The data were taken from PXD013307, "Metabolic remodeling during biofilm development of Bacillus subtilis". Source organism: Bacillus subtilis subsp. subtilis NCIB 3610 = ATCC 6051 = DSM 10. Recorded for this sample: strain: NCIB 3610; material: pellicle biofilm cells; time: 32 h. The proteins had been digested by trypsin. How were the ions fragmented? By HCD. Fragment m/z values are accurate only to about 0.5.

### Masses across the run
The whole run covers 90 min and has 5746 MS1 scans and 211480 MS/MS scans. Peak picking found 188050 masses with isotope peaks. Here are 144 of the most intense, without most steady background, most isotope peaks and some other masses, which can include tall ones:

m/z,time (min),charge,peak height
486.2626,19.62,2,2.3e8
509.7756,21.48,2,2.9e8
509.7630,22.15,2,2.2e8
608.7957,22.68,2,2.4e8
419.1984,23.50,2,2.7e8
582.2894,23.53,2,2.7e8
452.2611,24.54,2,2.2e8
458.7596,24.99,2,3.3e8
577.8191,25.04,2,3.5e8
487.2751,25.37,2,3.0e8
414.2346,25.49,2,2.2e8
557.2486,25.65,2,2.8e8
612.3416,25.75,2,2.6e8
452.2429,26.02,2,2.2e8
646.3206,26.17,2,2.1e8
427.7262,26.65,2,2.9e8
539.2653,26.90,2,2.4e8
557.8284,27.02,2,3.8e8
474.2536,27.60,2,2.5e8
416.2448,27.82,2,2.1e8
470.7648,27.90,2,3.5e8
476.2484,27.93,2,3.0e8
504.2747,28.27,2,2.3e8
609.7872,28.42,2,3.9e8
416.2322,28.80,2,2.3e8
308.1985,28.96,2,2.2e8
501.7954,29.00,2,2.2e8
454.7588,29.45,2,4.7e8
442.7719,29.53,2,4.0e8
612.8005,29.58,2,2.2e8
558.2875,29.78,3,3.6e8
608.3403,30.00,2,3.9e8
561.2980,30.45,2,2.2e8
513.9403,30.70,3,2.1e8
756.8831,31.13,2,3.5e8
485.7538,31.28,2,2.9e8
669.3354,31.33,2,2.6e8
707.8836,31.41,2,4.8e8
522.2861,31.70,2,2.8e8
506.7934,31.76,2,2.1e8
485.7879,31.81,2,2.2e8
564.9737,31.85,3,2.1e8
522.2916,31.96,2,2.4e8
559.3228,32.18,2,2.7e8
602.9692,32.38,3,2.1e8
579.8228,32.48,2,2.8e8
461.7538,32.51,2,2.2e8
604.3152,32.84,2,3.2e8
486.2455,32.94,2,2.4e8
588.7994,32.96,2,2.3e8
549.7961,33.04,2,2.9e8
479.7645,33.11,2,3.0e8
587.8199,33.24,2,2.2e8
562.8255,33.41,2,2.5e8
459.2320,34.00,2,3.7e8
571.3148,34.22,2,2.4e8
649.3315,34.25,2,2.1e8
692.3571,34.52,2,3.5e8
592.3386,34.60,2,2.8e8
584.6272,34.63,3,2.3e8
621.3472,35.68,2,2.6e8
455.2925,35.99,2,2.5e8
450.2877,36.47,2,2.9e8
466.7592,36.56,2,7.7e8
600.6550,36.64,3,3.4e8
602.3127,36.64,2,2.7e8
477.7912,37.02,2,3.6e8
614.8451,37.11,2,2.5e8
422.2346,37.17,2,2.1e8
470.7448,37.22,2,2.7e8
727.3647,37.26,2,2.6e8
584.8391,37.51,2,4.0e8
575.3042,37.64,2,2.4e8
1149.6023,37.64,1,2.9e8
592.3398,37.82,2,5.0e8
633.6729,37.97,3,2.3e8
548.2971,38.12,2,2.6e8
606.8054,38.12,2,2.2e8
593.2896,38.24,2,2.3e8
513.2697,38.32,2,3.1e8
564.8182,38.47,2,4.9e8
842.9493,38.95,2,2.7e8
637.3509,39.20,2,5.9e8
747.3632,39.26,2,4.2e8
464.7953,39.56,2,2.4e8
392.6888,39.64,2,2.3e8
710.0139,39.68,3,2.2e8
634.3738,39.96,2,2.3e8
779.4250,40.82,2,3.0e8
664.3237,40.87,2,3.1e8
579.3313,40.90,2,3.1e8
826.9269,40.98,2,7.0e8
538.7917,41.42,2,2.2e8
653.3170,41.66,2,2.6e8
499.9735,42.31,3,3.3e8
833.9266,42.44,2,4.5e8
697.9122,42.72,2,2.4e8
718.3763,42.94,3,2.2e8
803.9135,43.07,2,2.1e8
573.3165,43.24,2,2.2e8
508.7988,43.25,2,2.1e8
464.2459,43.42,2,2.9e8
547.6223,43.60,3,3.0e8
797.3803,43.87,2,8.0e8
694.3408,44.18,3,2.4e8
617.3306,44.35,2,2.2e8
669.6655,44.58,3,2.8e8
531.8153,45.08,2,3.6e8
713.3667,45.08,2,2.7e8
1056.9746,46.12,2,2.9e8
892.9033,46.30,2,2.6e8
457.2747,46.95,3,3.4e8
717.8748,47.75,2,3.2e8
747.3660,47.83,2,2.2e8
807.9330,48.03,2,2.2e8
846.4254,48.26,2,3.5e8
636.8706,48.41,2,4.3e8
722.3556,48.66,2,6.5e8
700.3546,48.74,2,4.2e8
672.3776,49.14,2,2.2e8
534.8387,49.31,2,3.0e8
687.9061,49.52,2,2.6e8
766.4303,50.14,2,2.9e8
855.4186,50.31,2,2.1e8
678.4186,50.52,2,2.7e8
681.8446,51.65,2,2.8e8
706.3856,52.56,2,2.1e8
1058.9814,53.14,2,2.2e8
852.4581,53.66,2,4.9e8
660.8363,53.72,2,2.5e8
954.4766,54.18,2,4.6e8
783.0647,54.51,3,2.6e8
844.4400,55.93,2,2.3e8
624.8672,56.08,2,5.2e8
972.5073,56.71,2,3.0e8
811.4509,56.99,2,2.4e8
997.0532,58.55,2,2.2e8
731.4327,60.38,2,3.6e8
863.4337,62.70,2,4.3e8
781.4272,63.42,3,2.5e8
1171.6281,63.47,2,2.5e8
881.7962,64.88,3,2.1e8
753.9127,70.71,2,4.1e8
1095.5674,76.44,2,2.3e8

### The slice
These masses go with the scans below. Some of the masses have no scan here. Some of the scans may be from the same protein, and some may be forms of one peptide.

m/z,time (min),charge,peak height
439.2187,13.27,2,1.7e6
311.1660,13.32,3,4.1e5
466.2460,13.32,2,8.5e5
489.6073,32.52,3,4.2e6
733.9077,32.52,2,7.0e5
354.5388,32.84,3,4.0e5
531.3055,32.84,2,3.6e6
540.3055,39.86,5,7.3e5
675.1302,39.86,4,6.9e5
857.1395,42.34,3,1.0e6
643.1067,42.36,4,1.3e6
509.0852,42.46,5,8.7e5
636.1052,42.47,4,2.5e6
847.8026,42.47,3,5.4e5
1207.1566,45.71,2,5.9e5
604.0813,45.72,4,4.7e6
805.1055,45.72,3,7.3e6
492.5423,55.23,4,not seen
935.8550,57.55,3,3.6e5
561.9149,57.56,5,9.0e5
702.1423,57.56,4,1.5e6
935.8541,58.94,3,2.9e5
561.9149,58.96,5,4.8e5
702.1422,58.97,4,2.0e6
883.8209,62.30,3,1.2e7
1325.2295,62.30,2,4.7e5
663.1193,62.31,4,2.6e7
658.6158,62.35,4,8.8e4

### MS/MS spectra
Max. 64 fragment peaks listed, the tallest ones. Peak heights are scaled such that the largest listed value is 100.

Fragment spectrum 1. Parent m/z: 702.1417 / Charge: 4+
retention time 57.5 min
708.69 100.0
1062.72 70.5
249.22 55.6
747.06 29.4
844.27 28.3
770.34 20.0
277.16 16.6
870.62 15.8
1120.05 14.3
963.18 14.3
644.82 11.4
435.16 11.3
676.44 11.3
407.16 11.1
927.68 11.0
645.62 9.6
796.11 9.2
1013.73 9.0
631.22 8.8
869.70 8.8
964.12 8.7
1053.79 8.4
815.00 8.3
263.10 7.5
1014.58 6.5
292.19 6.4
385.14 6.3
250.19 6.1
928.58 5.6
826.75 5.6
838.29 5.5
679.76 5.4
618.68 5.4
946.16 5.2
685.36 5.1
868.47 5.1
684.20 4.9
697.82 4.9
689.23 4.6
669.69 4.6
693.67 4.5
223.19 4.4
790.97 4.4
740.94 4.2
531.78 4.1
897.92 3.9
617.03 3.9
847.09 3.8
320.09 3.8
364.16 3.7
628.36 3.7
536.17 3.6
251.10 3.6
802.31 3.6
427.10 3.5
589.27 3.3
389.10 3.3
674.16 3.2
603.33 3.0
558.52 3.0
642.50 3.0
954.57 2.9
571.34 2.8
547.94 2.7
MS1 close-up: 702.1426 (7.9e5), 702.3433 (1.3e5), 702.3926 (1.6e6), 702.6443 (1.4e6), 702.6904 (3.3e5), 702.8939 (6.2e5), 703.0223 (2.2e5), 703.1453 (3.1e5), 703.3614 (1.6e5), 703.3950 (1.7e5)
Leading candidate: LYSGFDPTADSLHIGHLLPILTLRR (99%)
Fragment ions: a2 (249.22), b2 (277.16), b3 (364.16), y7++ (435.16), y11++ (644.82), y18+++ (676.44), y19+++ (708.69), y20+++ (747.06), y13++ (770.34), y21+++ (796.11), y22+++ (815.00), y14++ (826.75), y7 (868.47), y16++ (927.68), y17++ (963.18), y18++ (1013.73), y20++ (1120.05)

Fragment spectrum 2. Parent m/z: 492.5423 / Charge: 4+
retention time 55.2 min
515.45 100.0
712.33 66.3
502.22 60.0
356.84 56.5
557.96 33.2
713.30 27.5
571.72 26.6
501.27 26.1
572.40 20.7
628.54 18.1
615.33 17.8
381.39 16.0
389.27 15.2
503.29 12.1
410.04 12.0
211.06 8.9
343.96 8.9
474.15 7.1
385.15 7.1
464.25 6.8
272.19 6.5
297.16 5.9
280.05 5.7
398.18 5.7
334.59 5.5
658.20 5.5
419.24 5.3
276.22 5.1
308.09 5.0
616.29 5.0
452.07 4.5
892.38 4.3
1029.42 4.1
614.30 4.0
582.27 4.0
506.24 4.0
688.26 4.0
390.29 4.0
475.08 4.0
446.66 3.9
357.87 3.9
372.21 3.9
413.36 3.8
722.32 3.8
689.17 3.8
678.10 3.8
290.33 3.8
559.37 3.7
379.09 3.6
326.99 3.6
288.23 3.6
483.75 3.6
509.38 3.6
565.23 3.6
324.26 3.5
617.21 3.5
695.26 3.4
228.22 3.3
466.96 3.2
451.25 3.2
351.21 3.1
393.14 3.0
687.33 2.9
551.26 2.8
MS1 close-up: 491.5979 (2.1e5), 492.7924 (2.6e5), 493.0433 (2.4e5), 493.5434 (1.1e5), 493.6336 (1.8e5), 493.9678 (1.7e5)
Leading candidate: PTADSLHIGHLLPILTLR (99%)
Fragment ions: y2 (288.23), b10+++ (343.96), y6++ (356.84), b4 (385.15), y3 (389.27), y3 M+1 (390.29), y11-H2O+++ (410.04), b9++ (446.66), y4 (502.22), y4 M+1 (503.29), b10++ (515.45), y10-H2O++ (557.96), b11++ (571.72), y5 (615.33), y5 M+1 (616.29), b12++ (628.54), y6 (712.33), y6 M+1 (713.30), b7 (722.32), b9 (892.38), b10 (1029.42)

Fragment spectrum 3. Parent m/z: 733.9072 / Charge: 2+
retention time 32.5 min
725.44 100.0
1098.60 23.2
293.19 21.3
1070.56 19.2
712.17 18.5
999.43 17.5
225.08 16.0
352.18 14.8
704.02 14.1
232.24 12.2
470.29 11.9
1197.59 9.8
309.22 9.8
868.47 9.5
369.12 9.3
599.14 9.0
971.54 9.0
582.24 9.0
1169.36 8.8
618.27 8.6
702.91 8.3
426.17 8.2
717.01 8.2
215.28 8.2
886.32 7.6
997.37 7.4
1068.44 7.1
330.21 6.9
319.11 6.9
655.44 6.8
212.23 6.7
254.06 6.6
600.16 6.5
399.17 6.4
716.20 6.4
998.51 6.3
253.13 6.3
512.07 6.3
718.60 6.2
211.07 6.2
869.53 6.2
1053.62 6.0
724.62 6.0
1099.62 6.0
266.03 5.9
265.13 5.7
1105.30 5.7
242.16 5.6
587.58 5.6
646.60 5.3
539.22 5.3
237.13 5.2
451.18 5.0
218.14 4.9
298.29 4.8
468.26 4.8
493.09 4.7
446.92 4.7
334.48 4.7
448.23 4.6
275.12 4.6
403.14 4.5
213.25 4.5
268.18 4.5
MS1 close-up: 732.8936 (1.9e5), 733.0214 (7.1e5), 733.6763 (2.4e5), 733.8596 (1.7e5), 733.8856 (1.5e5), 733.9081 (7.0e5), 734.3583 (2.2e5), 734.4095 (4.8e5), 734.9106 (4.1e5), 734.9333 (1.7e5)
Leading candidate: RLAEEVTSLVHGR (99%)
Fragment ions: y2 (232.24), a2 (242.16), b2-NH3 (253.13), y3-NH3 (352.18), y3 (369.12), y4-NH3 (451.18), y4 (468.26), b4 (470.29), b5-NH3 (582.24), b5 (599.14), b11++ (618.27), y8 (868.47), b8 (886.32), a9 (971.54), y9 (997.37), b9 (999.43), a10 (1070.56), b10 (1098.60), b10 M+1 (1099.62), y11 (1197.59)

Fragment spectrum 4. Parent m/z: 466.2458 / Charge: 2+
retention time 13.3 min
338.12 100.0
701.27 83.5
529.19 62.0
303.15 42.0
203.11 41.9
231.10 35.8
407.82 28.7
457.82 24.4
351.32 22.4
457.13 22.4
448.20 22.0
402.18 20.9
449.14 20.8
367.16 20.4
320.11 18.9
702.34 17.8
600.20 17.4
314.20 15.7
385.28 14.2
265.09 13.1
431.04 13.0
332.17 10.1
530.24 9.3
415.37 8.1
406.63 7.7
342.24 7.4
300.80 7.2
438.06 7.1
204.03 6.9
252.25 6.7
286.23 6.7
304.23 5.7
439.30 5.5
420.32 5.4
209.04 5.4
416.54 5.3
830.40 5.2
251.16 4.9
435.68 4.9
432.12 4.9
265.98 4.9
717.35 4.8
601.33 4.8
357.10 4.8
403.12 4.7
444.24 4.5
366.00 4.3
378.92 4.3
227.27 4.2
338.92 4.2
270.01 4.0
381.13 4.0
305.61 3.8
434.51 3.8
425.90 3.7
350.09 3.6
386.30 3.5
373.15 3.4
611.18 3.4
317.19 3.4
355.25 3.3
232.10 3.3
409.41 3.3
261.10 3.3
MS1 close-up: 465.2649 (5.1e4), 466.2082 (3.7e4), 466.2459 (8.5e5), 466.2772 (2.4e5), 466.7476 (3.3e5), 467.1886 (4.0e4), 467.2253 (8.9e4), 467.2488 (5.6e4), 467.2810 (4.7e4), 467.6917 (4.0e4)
Leading candidate: TETAPEKR (99%)
Fragment ions: a2 (203.11), b2 (231.10), y4++ (265.09), y2 (303.15), b3-H2O (314.20), b3 (332.17), y6++ (351.32), precursor-H2O++ (457.13), y4 (529.19), y4 M+1 (530.24), y5 (600.20), y5 M+1 (601.33), b6-H2O (611.18), y6 (701.27), y6 M+1 (702.34), y7 (830.40)

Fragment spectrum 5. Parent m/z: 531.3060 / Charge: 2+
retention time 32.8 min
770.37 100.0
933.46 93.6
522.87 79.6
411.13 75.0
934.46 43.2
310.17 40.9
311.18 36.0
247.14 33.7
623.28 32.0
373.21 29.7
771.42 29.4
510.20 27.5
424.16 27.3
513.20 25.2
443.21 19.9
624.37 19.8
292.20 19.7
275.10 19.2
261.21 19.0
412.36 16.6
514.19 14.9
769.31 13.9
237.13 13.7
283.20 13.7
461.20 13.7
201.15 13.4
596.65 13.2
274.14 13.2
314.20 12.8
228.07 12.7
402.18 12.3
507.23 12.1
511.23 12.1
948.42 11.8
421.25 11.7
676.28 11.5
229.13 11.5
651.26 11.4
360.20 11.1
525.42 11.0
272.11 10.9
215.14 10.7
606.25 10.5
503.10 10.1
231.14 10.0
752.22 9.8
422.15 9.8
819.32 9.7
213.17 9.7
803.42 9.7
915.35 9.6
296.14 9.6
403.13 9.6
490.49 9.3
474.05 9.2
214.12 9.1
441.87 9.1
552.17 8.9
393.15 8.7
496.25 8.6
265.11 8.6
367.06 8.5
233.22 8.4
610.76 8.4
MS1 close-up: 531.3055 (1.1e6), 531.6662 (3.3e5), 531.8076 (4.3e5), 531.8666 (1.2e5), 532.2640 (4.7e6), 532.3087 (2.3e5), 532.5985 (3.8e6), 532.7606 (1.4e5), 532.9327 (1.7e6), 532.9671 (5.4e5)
Leading candidate: KYFLVTYK (99%)
Fragment ions: b2-H2O (274.14), b2-NH3 (275.10), y2 (310.17), y3-H2O (393.15), y3 or a3 (411.13), b3-H2O (421.25), y4 (510.20), y4 M+1 (511.23), b4 (552.17), y5-NH3 (606.25), y5 (623.28), b5 (651.26), y6 (770.37), y6 M+1 (771.42), b7 (915.35), y7 (933.46), y7 M+1 (934.46)

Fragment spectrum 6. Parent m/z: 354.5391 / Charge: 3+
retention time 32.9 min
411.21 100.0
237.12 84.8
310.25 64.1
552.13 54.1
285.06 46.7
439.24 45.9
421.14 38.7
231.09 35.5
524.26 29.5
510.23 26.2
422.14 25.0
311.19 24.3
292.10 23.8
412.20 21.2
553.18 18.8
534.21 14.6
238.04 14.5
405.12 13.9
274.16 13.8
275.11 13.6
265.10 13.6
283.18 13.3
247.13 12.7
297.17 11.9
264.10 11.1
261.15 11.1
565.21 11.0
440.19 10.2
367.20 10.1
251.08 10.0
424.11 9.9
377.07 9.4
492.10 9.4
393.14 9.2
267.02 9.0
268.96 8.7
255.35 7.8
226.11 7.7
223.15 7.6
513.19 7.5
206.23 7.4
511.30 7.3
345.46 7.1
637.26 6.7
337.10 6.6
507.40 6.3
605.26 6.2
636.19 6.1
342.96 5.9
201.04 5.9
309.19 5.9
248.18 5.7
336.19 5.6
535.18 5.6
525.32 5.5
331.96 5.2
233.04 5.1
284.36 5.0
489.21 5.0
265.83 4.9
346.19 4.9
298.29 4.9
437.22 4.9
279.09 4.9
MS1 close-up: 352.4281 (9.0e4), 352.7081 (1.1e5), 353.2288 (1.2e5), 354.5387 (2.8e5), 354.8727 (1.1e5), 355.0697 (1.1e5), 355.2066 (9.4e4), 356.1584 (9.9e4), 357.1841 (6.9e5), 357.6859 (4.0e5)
Leading candidate: KYFLVTYK (99%)
Fragment ions: a2 (264.10), b2-H2O (274.16), b2 (292.10), y2 (310.25), y3-H2O (393.14), y3 (411.21), y3 M+1 (412.20), b3 (439.24), b3 M+1 (440.19), y4 (510.23), y4 M+1 (511.30)

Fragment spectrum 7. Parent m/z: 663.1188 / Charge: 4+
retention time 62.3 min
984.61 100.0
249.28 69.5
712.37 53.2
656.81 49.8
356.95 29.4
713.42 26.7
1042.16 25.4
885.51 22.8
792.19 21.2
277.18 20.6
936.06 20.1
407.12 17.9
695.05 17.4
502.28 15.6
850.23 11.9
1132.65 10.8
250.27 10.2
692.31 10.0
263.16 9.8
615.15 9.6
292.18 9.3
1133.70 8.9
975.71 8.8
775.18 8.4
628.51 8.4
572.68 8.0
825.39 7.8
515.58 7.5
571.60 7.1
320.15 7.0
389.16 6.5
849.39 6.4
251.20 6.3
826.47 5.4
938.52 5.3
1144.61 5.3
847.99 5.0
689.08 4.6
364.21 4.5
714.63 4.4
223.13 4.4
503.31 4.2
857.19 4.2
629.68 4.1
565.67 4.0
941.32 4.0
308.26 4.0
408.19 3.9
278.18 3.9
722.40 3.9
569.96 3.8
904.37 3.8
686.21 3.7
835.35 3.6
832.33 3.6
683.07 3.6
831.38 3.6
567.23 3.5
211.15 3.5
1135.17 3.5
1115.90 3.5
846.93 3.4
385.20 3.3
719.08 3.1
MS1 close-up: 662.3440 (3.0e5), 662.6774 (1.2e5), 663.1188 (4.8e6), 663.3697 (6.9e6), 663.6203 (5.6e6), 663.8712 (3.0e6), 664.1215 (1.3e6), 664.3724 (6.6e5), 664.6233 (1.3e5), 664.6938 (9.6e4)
Relative to scan 1, this peptide measures about 156.09 Da lighter. The peaks in common include that scan's b2 and b3. Shifted by that mass, divided by the ion's charge: scan 1's y7 to 712.37 (y6 here), y7++ to 356.95 (y6++ here), y13++ to 692.31 (y12++ here), y16++ to 849.39 (y15++ here), y17++ to 885.51 (y16++ here).
Leading candidate: LYSGFDPTADSLHIGHLLPILTLR (99%)
Fragment ions: a2 (249.28), b2 (277.18), y5++ (308.26), y6++ (356.95), b3 (364.21), y3 (389.16), y4 (502.28), y4 M+1 (503.31), y18+++ (656.81), y12++ (692.31), y19+++ (695.05), y6 (712.37), y6 M+1 (713.42), y14++ (792.19), y15++ (849.39), y16++ (885.51), y8 (938.52), y10 (1132.65), y10 M+1 (1133.70)

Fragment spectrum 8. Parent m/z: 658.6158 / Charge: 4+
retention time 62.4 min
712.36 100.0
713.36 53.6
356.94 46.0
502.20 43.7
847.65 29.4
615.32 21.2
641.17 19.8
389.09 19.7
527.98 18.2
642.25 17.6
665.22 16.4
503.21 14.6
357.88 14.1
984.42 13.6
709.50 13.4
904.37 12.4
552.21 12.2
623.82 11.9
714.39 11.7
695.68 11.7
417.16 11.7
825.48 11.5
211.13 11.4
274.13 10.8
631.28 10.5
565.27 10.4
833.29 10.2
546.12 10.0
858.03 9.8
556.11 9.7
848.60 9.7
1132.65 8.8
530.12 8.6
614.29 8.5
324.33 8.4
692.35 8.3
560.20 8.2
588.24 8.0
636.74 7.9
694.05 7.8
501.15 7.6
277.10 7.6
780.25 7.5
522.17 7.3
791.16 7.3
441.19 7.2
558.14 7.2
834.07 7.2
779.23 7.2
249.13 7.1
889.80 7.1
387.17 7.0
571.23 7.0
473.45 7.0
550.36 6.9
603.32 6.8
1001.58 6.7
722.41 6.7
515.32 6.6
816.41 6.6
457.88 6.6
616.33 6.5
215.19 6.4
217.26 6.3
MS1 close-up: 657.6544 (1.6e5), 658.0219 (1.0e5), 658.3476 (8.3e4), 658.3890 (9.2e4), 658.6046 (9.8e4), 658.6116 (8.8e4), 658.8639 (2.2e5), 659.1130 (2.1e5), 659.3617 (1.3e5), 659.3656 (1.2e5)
Leading candidate: LYS(-h2o)GFDPTADSLHIGHLLPILTLR (40%); else LYSGFD(-h2o)PTADSLHIGHLLPILTLR (25%); else LYSGFDPTADS(-h2o)LHIGHLLPILTLR (10%); else LYSGFDPTAD(-h2o)SLHIGHLLPILTLR (10%)
Fragment ions for the leading candidate: a2 (249.13), b2 (277.10), y6++ (356.94), y3 (389.09), y4 (502.20), y4 M+1 (503.21), b16+++ (565.27), y5 (615.32), b6 (665.22), y12++ (692.35), y6 (712.36), y6 M+1 (713.36), y7 (825.48), b16++ (847.65), b17++ (904.37), y18++ (984.42), y10 (1132.65)

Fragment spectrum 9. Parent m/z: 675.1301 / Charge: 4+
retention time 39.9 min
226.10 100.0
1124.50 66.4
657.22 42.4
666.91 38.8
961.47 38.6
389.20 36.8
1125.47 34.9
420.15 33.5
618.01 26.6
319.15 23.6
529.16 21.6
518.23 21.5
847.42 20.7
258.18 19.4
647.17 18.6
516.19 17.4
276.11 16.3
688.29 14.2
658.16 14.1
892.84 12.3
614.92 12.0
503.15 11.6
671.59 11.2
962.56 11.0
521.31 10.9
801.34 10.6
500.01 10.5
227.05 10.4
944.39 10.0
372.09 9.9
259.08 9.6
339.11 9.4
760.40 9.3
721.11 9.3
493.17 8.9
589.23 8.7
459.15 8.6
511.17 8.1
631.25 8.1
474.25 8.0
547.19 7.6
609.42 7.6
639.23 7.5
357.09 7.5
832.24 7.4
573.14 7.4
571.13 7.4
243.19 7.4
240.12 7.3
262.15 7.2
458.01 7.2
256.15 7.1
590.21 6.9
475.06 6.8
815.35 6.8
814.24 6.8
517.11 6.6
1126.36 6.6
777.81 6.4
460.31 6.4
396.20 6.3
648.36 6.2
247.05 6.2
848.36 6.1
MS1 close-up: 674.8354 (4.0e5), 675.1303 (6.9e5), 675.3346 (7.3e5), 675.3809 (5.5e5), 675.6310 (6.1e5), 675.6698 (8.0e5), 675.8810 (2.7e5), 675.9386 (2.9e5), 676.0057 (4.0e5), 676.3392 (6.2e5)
Leading candidate: RFQLAGHHPIALVGGATGLIGDPSGKK (99%)
Fragment ions: y2-NH3 (258.18), a2 (276.11), y14+++ (420.15), y9++ (458.01), b8++ (474.25), y5 (516.19), y5 M+1 (517.11), b11++ (614.92), y6 (631.25), b12++ (671.59), y7 (688.29), b13++ (721.11), b15++ (777.81), y8 (801.34), b18++ (892.84), y20++ (944.39)

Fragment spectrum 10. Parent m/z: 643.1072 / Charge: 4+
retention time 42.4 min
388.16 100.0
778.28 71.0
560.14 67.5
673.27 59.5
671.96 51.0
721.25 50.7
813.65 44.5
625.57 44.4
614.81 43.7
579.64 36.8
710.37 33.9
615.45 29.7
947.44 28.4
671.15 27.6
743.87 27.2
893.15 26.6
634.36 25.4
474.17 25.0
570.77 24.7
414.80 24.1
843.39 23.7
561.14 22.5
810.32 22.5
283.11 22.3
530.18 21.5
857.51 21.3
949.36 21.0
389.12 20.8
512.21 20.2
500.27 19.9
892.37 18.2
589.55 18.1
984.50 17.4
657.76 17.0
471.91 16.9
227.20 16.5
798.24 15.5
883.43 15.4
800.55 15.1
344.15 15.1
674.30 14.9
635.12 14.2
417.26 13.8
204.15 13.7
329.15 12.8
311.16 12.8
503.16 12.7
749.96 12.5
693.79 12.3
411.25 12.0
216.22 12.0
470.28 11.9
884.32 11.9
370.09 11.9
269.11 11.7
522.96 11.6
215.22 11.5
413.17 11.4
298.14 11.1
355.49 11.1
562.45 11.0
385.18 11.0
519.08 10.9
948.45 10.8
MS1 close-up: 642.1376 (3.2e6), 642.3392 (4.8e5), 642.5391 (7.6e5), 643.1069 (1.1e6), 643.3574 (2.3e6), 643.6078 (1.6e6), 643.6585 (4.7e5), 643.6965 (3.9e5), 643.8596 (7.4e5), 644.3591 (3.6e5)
Relative to scan 9, the neutral mass is about 128.09 Da lighter. The peaks in common include scan 9's b8++, b13++, b15++ and b18++. Moved by the same mass: that scan's y5 to 388.16 (y4 here), y6 to 503.16 (y5 here), y7 to 560.14 (y6 here).
Leading candidate: RFQLAGHHPIALVGGATGLIGDPSGK (99%)
Fragment ions: y2 (204.15), y4-H2O (370.09), y4 (388.16), y4 M+1 (389.12), b8++ (474.17), y5 (503.16), y6 (560.14), y6 M+1 (561.14), b10++ (579.64), y14++ or b11++ (614.81), y7 or b6 (673.27), b13++ (721.25), b15++ (778.28), b7 (810.32), b16++ (813.65), y9 (843.39), b18++ (892.37), b8 (947.44), b8 M+1 (948.45)

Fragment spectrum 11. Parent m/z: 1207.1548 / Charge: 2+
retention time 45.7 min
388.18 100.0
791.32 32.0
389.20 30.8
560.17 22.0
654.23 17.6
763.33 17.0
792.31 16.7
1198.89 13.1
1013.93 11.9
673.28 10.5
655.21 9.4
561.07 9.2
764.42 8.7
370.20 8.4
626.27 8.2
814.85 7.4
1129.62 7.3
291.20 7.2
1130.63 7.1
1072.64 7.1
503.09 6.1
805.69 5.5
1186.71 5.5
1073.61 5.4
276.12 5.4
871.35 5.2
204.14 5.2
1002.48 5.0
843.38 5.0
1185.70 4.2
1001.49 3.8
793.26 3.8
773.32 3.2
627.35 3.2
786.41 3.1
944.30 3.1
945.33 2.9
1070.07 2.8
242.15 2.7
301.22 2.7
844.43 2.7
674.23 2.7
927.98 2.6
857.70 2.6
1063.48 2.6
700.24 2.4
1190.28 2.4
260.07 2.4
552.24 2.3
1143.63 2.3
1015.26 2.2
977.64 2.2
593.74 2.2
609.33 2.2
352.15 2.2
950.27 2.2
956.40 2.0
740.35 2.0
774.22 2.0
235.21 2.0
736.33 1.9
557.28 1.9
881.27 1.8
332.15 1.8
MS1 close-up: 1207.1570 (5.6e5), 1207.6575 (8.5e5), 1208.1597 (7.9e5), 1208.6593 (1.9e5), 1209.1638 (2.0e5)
Compared with scan 10, the neutral mass is about 156.10 Da lighter. Shared peaks include scan 10's y2, y4, y5, y6 and y9. Shifted by that mass: that scan's b7 to 654.23 (b6 here), b8 to 791.32 (b7 here).
Leading candidate: FQLAGHHPIALVGGATGLIGDPSGK (99%)
Fragment ions: y2 (204.14), b2 (276.12), y3 (291.20), y4-H2O (370.20), y4 (388.18), y5 (503.09), y6 (560.17), y6 M+1 (561.07), a6 (626.27), b6 (654.23), b6 M+1 (655.21), y7 (673.28), y7 M+1 (674.23), a7 or y17++ (763.33), b7-H2O (773.32), y8 (786.41), b7 (791.32), b7 M+1 (792.31), y9 (843.38), y9 M+1 (844.43), b8-NH3 (871.35), y10 (944.30), y21++ (977.64), b9 (1001.49), b21++ (1013.93), y13 (1129.62), b11 (1185.70)

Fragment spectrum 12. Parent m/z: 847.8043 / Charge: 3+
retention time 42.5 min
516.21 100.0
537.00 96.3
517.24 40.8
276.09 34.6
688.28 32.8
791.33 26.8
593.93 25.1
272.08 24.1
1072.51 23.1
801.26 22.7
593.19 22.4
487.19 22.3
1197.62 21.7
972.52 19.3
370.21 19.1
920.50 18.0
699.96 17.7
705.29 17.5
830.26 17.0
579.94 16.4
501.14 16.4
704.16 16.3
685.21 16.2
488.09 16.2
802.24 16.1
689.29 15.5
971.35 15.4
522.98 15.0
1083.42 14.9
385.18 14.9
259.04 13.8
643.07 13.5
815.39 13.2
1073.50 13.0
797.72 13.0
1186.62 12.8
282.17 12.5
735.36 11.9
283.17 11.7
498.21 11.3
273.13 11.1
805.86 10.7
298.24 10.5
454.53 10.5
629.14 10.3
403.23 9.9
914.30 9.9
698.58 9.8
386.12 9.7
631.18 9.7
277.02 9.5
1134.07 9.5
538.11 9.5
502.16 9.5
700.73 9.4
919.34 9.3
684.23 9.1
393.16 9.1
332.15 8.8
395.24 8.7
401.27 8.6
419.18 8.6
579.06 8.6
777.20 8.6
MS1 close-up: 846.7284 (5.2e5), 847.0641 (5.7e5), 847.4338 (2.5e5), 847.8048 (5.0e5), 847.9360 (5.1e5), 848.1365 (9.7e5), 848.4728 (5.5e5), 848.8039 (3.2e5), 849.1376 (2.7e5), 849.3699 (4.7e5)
Relative to scan 11, the neutral mass is about 128.10 Da heavier. Recurring here: scan 11's b2 and b7. Shifted by that mass: that scan's y2 to 332.15 (y3 here), y3 to 419.18 (y4 here), y4 to 516.21 (y5 here), y5 to 631.18 (y6 here), y6 to 688.28 (y7 here).
Leading candidate: FQLAGHHPIALVGGATGLIGDPSGKK (99%)
Fragment ions: b2 (276.09), y3 (332.15), y4 (419.18), y5-H2O (498.21), y5 (516.21), b10++ or y11++ (537.00), y6 (631.18), b12++ (643.07), y7 (688.28), y7 M+1 (689.29), b14++ (699.96), y16++ or b15++ (735.36), b7 (791.33), y8 (801.26), y10 (971.35), y11 or b10 (1072.51), b24++ or y24++ (1134.07), y25++ (1197.62)

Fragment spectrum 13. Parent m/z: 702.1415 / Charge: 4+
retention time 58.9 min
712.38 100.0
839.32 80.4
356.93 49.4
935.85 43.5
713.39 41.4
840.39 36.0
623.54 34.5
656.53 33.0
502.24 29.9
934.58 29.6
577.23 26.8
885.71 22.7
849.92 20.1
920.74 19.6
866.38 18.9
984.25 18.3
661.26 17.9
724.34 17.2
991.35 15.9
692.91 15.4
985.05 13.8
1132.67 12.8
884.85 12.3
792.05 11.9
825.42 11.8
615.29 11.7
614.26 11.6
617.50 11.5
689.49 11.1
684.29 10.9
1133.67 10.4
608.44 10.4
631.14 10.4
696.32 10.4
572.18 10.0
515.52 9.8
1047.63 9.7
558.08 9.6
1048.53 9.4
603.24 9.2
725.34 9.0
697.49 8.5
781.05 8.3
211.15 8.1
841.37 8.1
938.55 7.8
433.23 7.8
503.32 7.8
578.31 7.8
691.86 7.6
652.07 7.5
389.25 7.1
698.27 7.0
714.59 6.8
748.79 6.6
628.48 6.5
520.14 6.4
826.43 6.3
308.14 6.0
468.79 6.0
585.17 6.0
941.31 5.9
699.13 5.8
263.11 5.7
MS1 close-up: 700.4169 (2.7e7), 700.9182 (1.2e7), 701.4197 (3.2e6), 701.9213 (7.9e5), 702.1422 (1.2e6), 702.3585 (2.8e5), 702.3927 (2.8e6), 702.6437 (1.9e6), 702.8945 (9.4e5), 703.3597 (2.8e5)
Compared with scan 7, the neutral mass is about 156.09 Da heavier. Shared peaks include scan 7's y5++, y6, y6++, y8, y10, y12++, y14++ and y18+++. Shifted by that mass: that scan's b2 to 433.23 (b3 here), b3 to 520.14 (b4 here).
Leading candidate: RLYSGFDPTADSLHIGHLLPILTLR (99%)
Fragment ions: y5++ (308.14), y6++ (356.93), y3 (389.25), b3 (433.23), b8++ (468.79), y4 (502.24), y4 M+1 (503.32), b4 (520.14), b5 (577.23), b5 M+1 (578.31), y5 (615.29), b17+++ or y11++ (623.54), y18+++ (656.53), b18+++ (661.26), y12++ (691.86), a6 (696.32), y6 (712.38), y6 M+1 (713.39), b6 (724.34), b6 M+1 (725.34), b14++ (781.05), y14++ (792.05), y7 (825.42), y7 M+1 (826.43), b7 (839.32), b7 M+1 (840.39), y15++ (849.92), b16++ (866.38), y16++ (884.85), b17++ (934.58), y17++ (935.85), y8 (938.55), y18++ (984.25), b18++ (991.35), b19++ (1047.63), y10 (1132.67), y10 M+1 (1133.67)

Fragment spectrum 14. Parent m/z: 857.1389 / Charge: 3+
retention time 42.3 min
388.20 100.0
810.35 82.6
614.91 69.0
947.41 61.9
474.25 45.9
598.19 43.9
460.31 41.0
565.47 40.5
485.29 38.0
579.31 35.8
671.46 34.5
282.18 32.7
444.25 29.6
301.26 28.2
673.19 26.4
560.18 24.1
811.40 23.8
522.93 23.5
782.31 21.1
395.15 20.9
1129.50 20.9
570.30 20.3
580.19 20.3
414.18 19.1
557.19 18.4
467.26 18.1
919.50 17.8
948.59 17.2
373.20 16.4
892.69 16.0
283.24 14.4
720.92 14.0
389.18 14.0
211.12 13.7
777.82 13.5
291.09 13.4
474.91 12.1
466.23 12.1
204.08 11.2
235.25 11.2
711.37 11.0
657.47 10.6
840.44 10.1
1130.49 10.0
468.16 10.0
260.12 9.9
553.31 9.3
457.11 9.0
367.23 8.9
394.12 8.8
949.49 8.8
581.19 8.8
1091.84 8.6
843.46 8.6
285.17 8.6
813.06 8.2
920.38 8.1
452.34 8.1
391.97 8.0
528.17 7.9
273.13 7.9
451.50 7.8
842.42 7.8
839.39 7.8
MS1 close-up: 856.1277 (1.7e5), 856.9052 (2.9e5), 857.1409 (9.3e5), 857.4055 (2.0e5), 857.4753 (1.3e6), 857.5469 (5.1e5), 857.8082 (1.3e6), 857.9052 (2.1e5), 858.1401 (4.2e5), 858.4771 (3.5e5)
The same neutral mass as scan 10, at another charge and at about the same time. The peaks in common include scan 10's b10++, b13++, b15++, b18++, y2, y4, y6 and y9.
Leading candidate: RFQLAGHHPIALVGGATGLIGDPSGK (99%)
Fragment ions: y2 (204.08), y3 (291.09), y4 (388.20), y4 M+1 (389.18), b3-H2O (414.18), b8++ (474.25), b9++ (522.93), b4-NH3 (528.17), y6 (560.18), y13++ (565.47), b10++ (579.31), b5-H2O (598.19), y14++ or b11++ (614.91), y15++ or b12++ (671.46), y7 (673.19), b13++ (720.92), b15++ (777.82), a7 (782.31), b7 (810.35), b7 M+1 (811.40), y9 (843.46), b18++ (892.69), b8 (947.41), b8 M+1 (948.59), b22++ (1091.84), y13 (1129.50), y13 M+1 (1130.49)

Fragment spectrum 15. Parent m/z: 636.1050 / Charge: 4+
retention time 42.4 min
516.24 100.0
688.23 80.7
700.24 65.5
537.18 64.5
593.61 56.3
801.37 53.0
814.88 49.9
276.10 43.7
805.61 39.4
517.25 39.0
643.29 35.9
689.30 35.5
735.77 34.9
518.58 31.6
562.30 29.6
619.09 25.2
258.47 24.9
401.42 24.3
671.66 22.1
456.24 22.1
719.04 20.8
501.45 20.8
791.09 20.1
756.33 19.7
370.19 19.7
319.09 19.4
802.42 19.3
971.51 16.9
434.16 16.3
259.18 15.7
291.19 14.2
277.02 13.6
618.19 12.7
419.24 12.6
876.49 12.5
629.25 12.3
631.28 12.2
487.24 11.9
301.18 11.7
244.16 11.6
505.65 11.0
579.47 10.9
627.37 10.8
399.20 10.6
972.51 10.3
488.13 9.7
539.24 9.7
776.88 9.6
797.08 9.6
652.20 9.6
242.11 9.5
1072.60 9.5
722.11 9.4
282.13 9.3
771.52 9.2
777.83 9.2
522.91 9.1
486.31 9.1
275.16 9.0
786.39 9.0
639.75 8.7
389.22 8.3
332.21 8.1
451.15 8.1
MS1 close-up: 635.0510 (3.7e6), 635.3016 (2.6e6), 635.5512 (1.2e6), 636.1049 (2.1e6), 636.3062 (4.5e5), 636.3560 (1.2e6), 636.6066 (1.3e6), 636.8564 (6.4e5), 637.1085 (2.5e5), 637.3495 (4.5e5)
Same neutral mass as scan 12, in a different charge state and at about the same time. Shared peaks include scan 12's b14++, y3, y4, y5, y6, y7, y8 and y10.
Leading candidate: FQLAGHHPIALVGGATGLIGDPSGKK (99%)
Fragment ions: y2 (275.16), b2 (276.10), y3 (332.21), b3 (389.22), y4 (419.24), y10++ (486.31), b9++ (501.45), y5 (516.24), b10++ or y11++ (537.18), b11++ (593.61), y14++ (629.25), y6 (631.28), b12++ (643.29), b13++ (671.66), y7 (688.23), y7 M+1 (689.30), b14++ (700.24), y16++ or b15++ (735.77), b16-H2O++ (776.88), b16++ (786.39), y8 (801.37), y8 M+1 (802.42), b17-H2O++ (805.61), b17++ (814.88), y19++ (876.49), y10 (971.51), y10 M+1 (972.51), y11 or b10 (1072.60)

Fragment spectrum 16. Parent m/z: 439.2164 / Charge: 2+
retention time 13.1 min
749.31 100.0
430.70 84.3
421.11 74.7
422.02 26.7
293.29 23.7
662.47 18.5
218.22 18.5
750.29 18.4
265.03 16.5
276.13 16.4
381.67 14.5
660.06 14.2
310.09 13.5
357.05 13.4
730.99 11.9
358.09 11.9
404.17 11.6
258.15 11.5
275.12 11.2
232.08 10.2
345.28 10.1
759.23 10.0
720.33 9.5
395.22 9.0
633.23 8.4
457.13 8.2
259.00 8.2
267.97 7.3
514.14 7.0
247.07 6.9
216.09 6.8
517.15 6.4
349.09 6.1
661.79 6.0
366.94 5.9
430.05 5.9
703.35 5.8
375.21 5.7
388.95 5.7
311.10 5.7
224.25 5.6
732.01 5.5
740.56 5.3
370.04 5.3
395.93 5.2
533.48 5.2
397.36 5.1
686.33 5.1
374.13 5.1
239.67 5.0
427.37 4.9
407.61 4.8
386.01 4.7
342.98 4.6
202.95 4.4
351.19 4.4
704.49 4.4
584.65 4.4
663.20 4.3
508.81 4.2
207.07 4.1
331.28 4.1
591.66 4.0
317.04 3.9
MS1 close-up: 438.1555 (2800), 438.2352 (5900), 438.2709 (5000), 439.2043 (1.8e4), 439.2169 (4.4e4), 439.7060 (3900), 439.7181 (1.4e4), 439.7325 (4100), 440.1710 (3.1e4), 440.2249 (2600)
Leading candidate: KSEEEGAK (99%)
Fragment ions: b2 (216.09), y2 (218.22), y3-NH3 or y5-H2O++ (258.15), y3 (275.12), b3 (345.28), y4 (404.17), b4-NH3 (457.13), b6 (660.06), y6 (662.47), y7 (749.31), y7 M+1 (750.29)

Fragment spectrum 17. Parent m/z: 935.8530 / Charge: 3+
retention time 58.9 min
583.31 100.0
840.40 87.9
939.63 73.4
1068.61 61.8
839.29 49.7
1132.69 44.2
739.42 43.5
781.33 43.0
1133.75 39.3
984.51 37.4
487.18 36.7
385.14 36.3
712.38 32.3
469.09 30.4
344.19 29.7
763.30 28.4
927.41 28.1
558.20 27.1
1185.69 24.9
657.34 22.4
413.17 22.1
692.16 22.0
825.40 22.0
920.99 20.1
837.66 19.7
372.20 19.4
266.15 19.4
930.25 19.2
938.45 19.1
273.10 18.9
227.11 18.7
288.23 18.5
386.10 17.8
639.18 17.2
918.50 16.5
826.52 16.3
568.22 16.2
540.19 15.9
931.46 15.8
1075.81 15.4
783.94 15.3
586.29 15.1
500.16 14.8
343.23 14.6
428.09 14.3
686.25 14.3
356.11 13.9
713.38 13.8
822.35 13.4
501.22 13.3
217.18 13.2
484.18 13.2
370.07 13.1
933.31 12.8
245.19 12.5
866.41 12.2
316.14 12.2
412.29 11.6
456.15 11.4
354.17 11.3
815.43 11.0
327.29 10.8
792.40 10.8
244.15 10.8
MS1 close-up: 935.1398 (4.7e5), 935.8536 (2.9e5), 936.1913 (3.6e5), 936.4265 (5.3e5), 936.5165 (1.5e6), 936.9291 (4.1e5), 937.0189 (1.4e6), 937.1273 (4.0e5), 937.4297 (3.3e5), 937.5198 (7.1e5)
The same neutral mass as scan 13, in a different charge state and at about the same time. The peaks in common include scan 13's b8++, b14++, y6, y7, y8, y10, y12++ and y18++.
Leading candidate: RLYSGFDPTADSLHIGHLLPILTLR (99%)
Fragment ions: b3++ (217.18), y2 (288.23), y3-NH3 (372.20), y7++ (413.17), b8++ (469.09), y4-H2O (484.18), y12++ (692.16), y6 (712.38), y6 M+1 (713.38), b14++ (781.33), b7-NH3 (822.35), y7 (825.40), b15++ (837.66), b7 (839.29), y8 (938.45), y18++ (984.51), y9 (1075.81), y10 (1132.69), y10 M+1 (1133.75)

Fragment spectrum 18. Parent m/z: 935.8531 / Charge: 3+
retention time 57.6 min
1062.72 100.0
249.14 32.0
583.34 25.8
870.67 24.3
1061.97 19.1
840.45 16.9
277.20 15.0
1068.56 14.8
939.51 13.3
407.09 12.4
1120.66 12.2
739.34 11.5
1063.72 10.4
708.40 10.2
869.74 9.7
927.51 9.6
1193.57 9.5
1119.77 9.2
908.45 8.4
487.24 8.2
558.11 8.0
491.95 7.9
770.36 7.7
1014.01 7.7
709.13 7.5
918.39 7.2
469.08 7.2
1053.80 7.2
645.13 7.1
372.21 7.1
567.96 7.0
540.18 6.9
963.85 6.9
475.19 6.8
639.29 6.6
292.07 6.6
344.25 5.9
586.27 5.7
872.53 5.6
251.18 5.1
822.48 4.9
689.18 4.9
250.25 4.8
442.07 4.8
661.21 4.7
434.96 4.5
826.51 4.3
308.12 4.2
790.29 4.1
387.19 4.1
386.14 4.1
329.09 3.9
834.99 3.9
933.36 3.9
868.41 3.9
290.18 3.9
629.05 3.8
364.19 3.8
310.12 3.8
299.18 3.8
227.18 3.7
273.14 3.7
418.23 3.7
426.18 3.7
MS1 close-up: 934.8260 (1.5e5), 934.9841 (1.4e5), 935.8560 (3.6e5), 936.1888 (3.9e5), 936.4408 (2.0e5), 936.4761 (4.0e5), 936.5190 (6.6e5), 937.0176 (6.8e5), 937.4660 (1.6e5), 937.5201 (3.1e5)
Same neutral mass as scan 1, in a different charge state and at about the same time. Shared peaks include that scan's b2, b3, y14++, y16++, y19+++ and y20++.
Leading candidate: LYSGFDPTADSLHIGHLLPILTLRR (99%)
Fragment ions: a2 (249.14), b2 (277.20), b3 (364.19), y19+++ (708.40), y14++ (826.51), y16++ (927.51), y19++ (1061.97), y20++ (1119.77), y21++ (1193.57)

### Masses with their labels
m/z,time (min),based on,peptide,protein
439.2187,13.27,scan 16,KSEEEGAK,tyrS1
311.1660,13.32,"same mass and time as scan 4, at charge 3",TETAPEKR,tyrS1
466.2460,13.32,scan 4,TETAPEKR,tyrS1
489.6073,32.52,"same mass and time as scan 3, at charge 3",RLAEEVTSLVHGR,tyrS1
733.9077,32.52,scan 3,RLAEEVTSLVHGR,tyrS1
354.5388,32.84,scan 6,KYFLVTYK,tyrS1
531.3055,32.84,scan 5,KYFLVTYK,tyrS1
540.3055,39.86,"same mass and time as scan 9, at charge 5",RFQLAGHHPIALVGGATGLIGDPSGKK,tyrS1
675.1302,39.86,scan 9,RFQLAGHHPIALVGGATGLIGDPSGKK,tyrS1
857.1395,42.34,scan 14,RFQLAGHHPIALVGGATGLIGDPSGK,tyrS1
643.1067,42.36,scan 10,RFQLAGHHPIALVGGATGLIGDPSGK,tyrS1
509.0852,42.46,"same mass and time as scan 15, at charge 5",FQLAGHHPIALVGGATGLIGDPSGKK,tyrS1
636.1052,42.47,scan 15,FQLAGHHPIALVGGATGLIGDPSGKK,tyrS1
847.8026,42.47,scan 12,FQLAGHHPIALVGGATGLIGDPSGKK,tyrS1
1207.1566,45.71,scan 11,FQLAGHHPIALVGGATGLIGDPSGK,tyrS1
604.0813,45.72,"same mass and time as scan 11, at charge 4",FQLAGHHPIALVGGATGLIGDPSGK,tyrS1
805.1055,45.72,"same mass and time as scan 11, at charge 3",FQLAGHHPIALVGGATGLIGDPSGK,tyrS1
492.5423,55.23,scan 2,PTADSLHIGHLLPILTLR,tyrS1
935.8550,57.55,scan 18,LYSGFDPTADSLHIGHLLPILTLRR,tyrS1
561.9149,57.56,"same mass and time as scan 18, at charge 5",LYSGFDPTADSLHIGHLLPILTLRR,tyrS1
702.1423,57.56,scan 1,LYSGFDPTADSLHIGHLLPILTLRR,tyrS1
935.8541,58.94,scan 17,RLYSGFDPTADSLHIGHLLPILTLR,tyrS1
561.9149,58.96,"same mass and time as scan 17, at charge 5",RLYSGFDPTADSLHIGHLLPILTLR,tyrS1
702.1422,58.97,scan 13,RLYSGFDPTADSLHIGHLLPILTLR,tyrS1
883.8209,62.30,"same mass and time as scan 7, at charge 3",LYSGFDPTADSLHIGHLLPILTLR,tyrS1
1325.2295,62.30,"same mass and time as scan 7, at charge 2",LYSGFDPTADSLHIGHLLPILTLR,tyrS1
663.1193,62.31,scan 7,LYSGFDPTADSLHIGHLLPILTLR,tyrS1
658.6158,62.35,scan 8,LYS(-h2o)GFDPTADSLHIGHLLPILTLR (only a guess),"tyrS1, if the peptide is right"

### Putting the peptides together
- Scans 1, 2, 3, 4, 5, 6, 7, 9, 10, 11, 12, 13, 14, 15, 16, 17 and 18: 12 peptides of Tyrosine--tRNA ligase 1 (tyrS1, P22326). These scans cover residues 33-84, 209-216, 287-294, 299-311 and 415-422 of its 422 residues. Scan 8 may belong here too.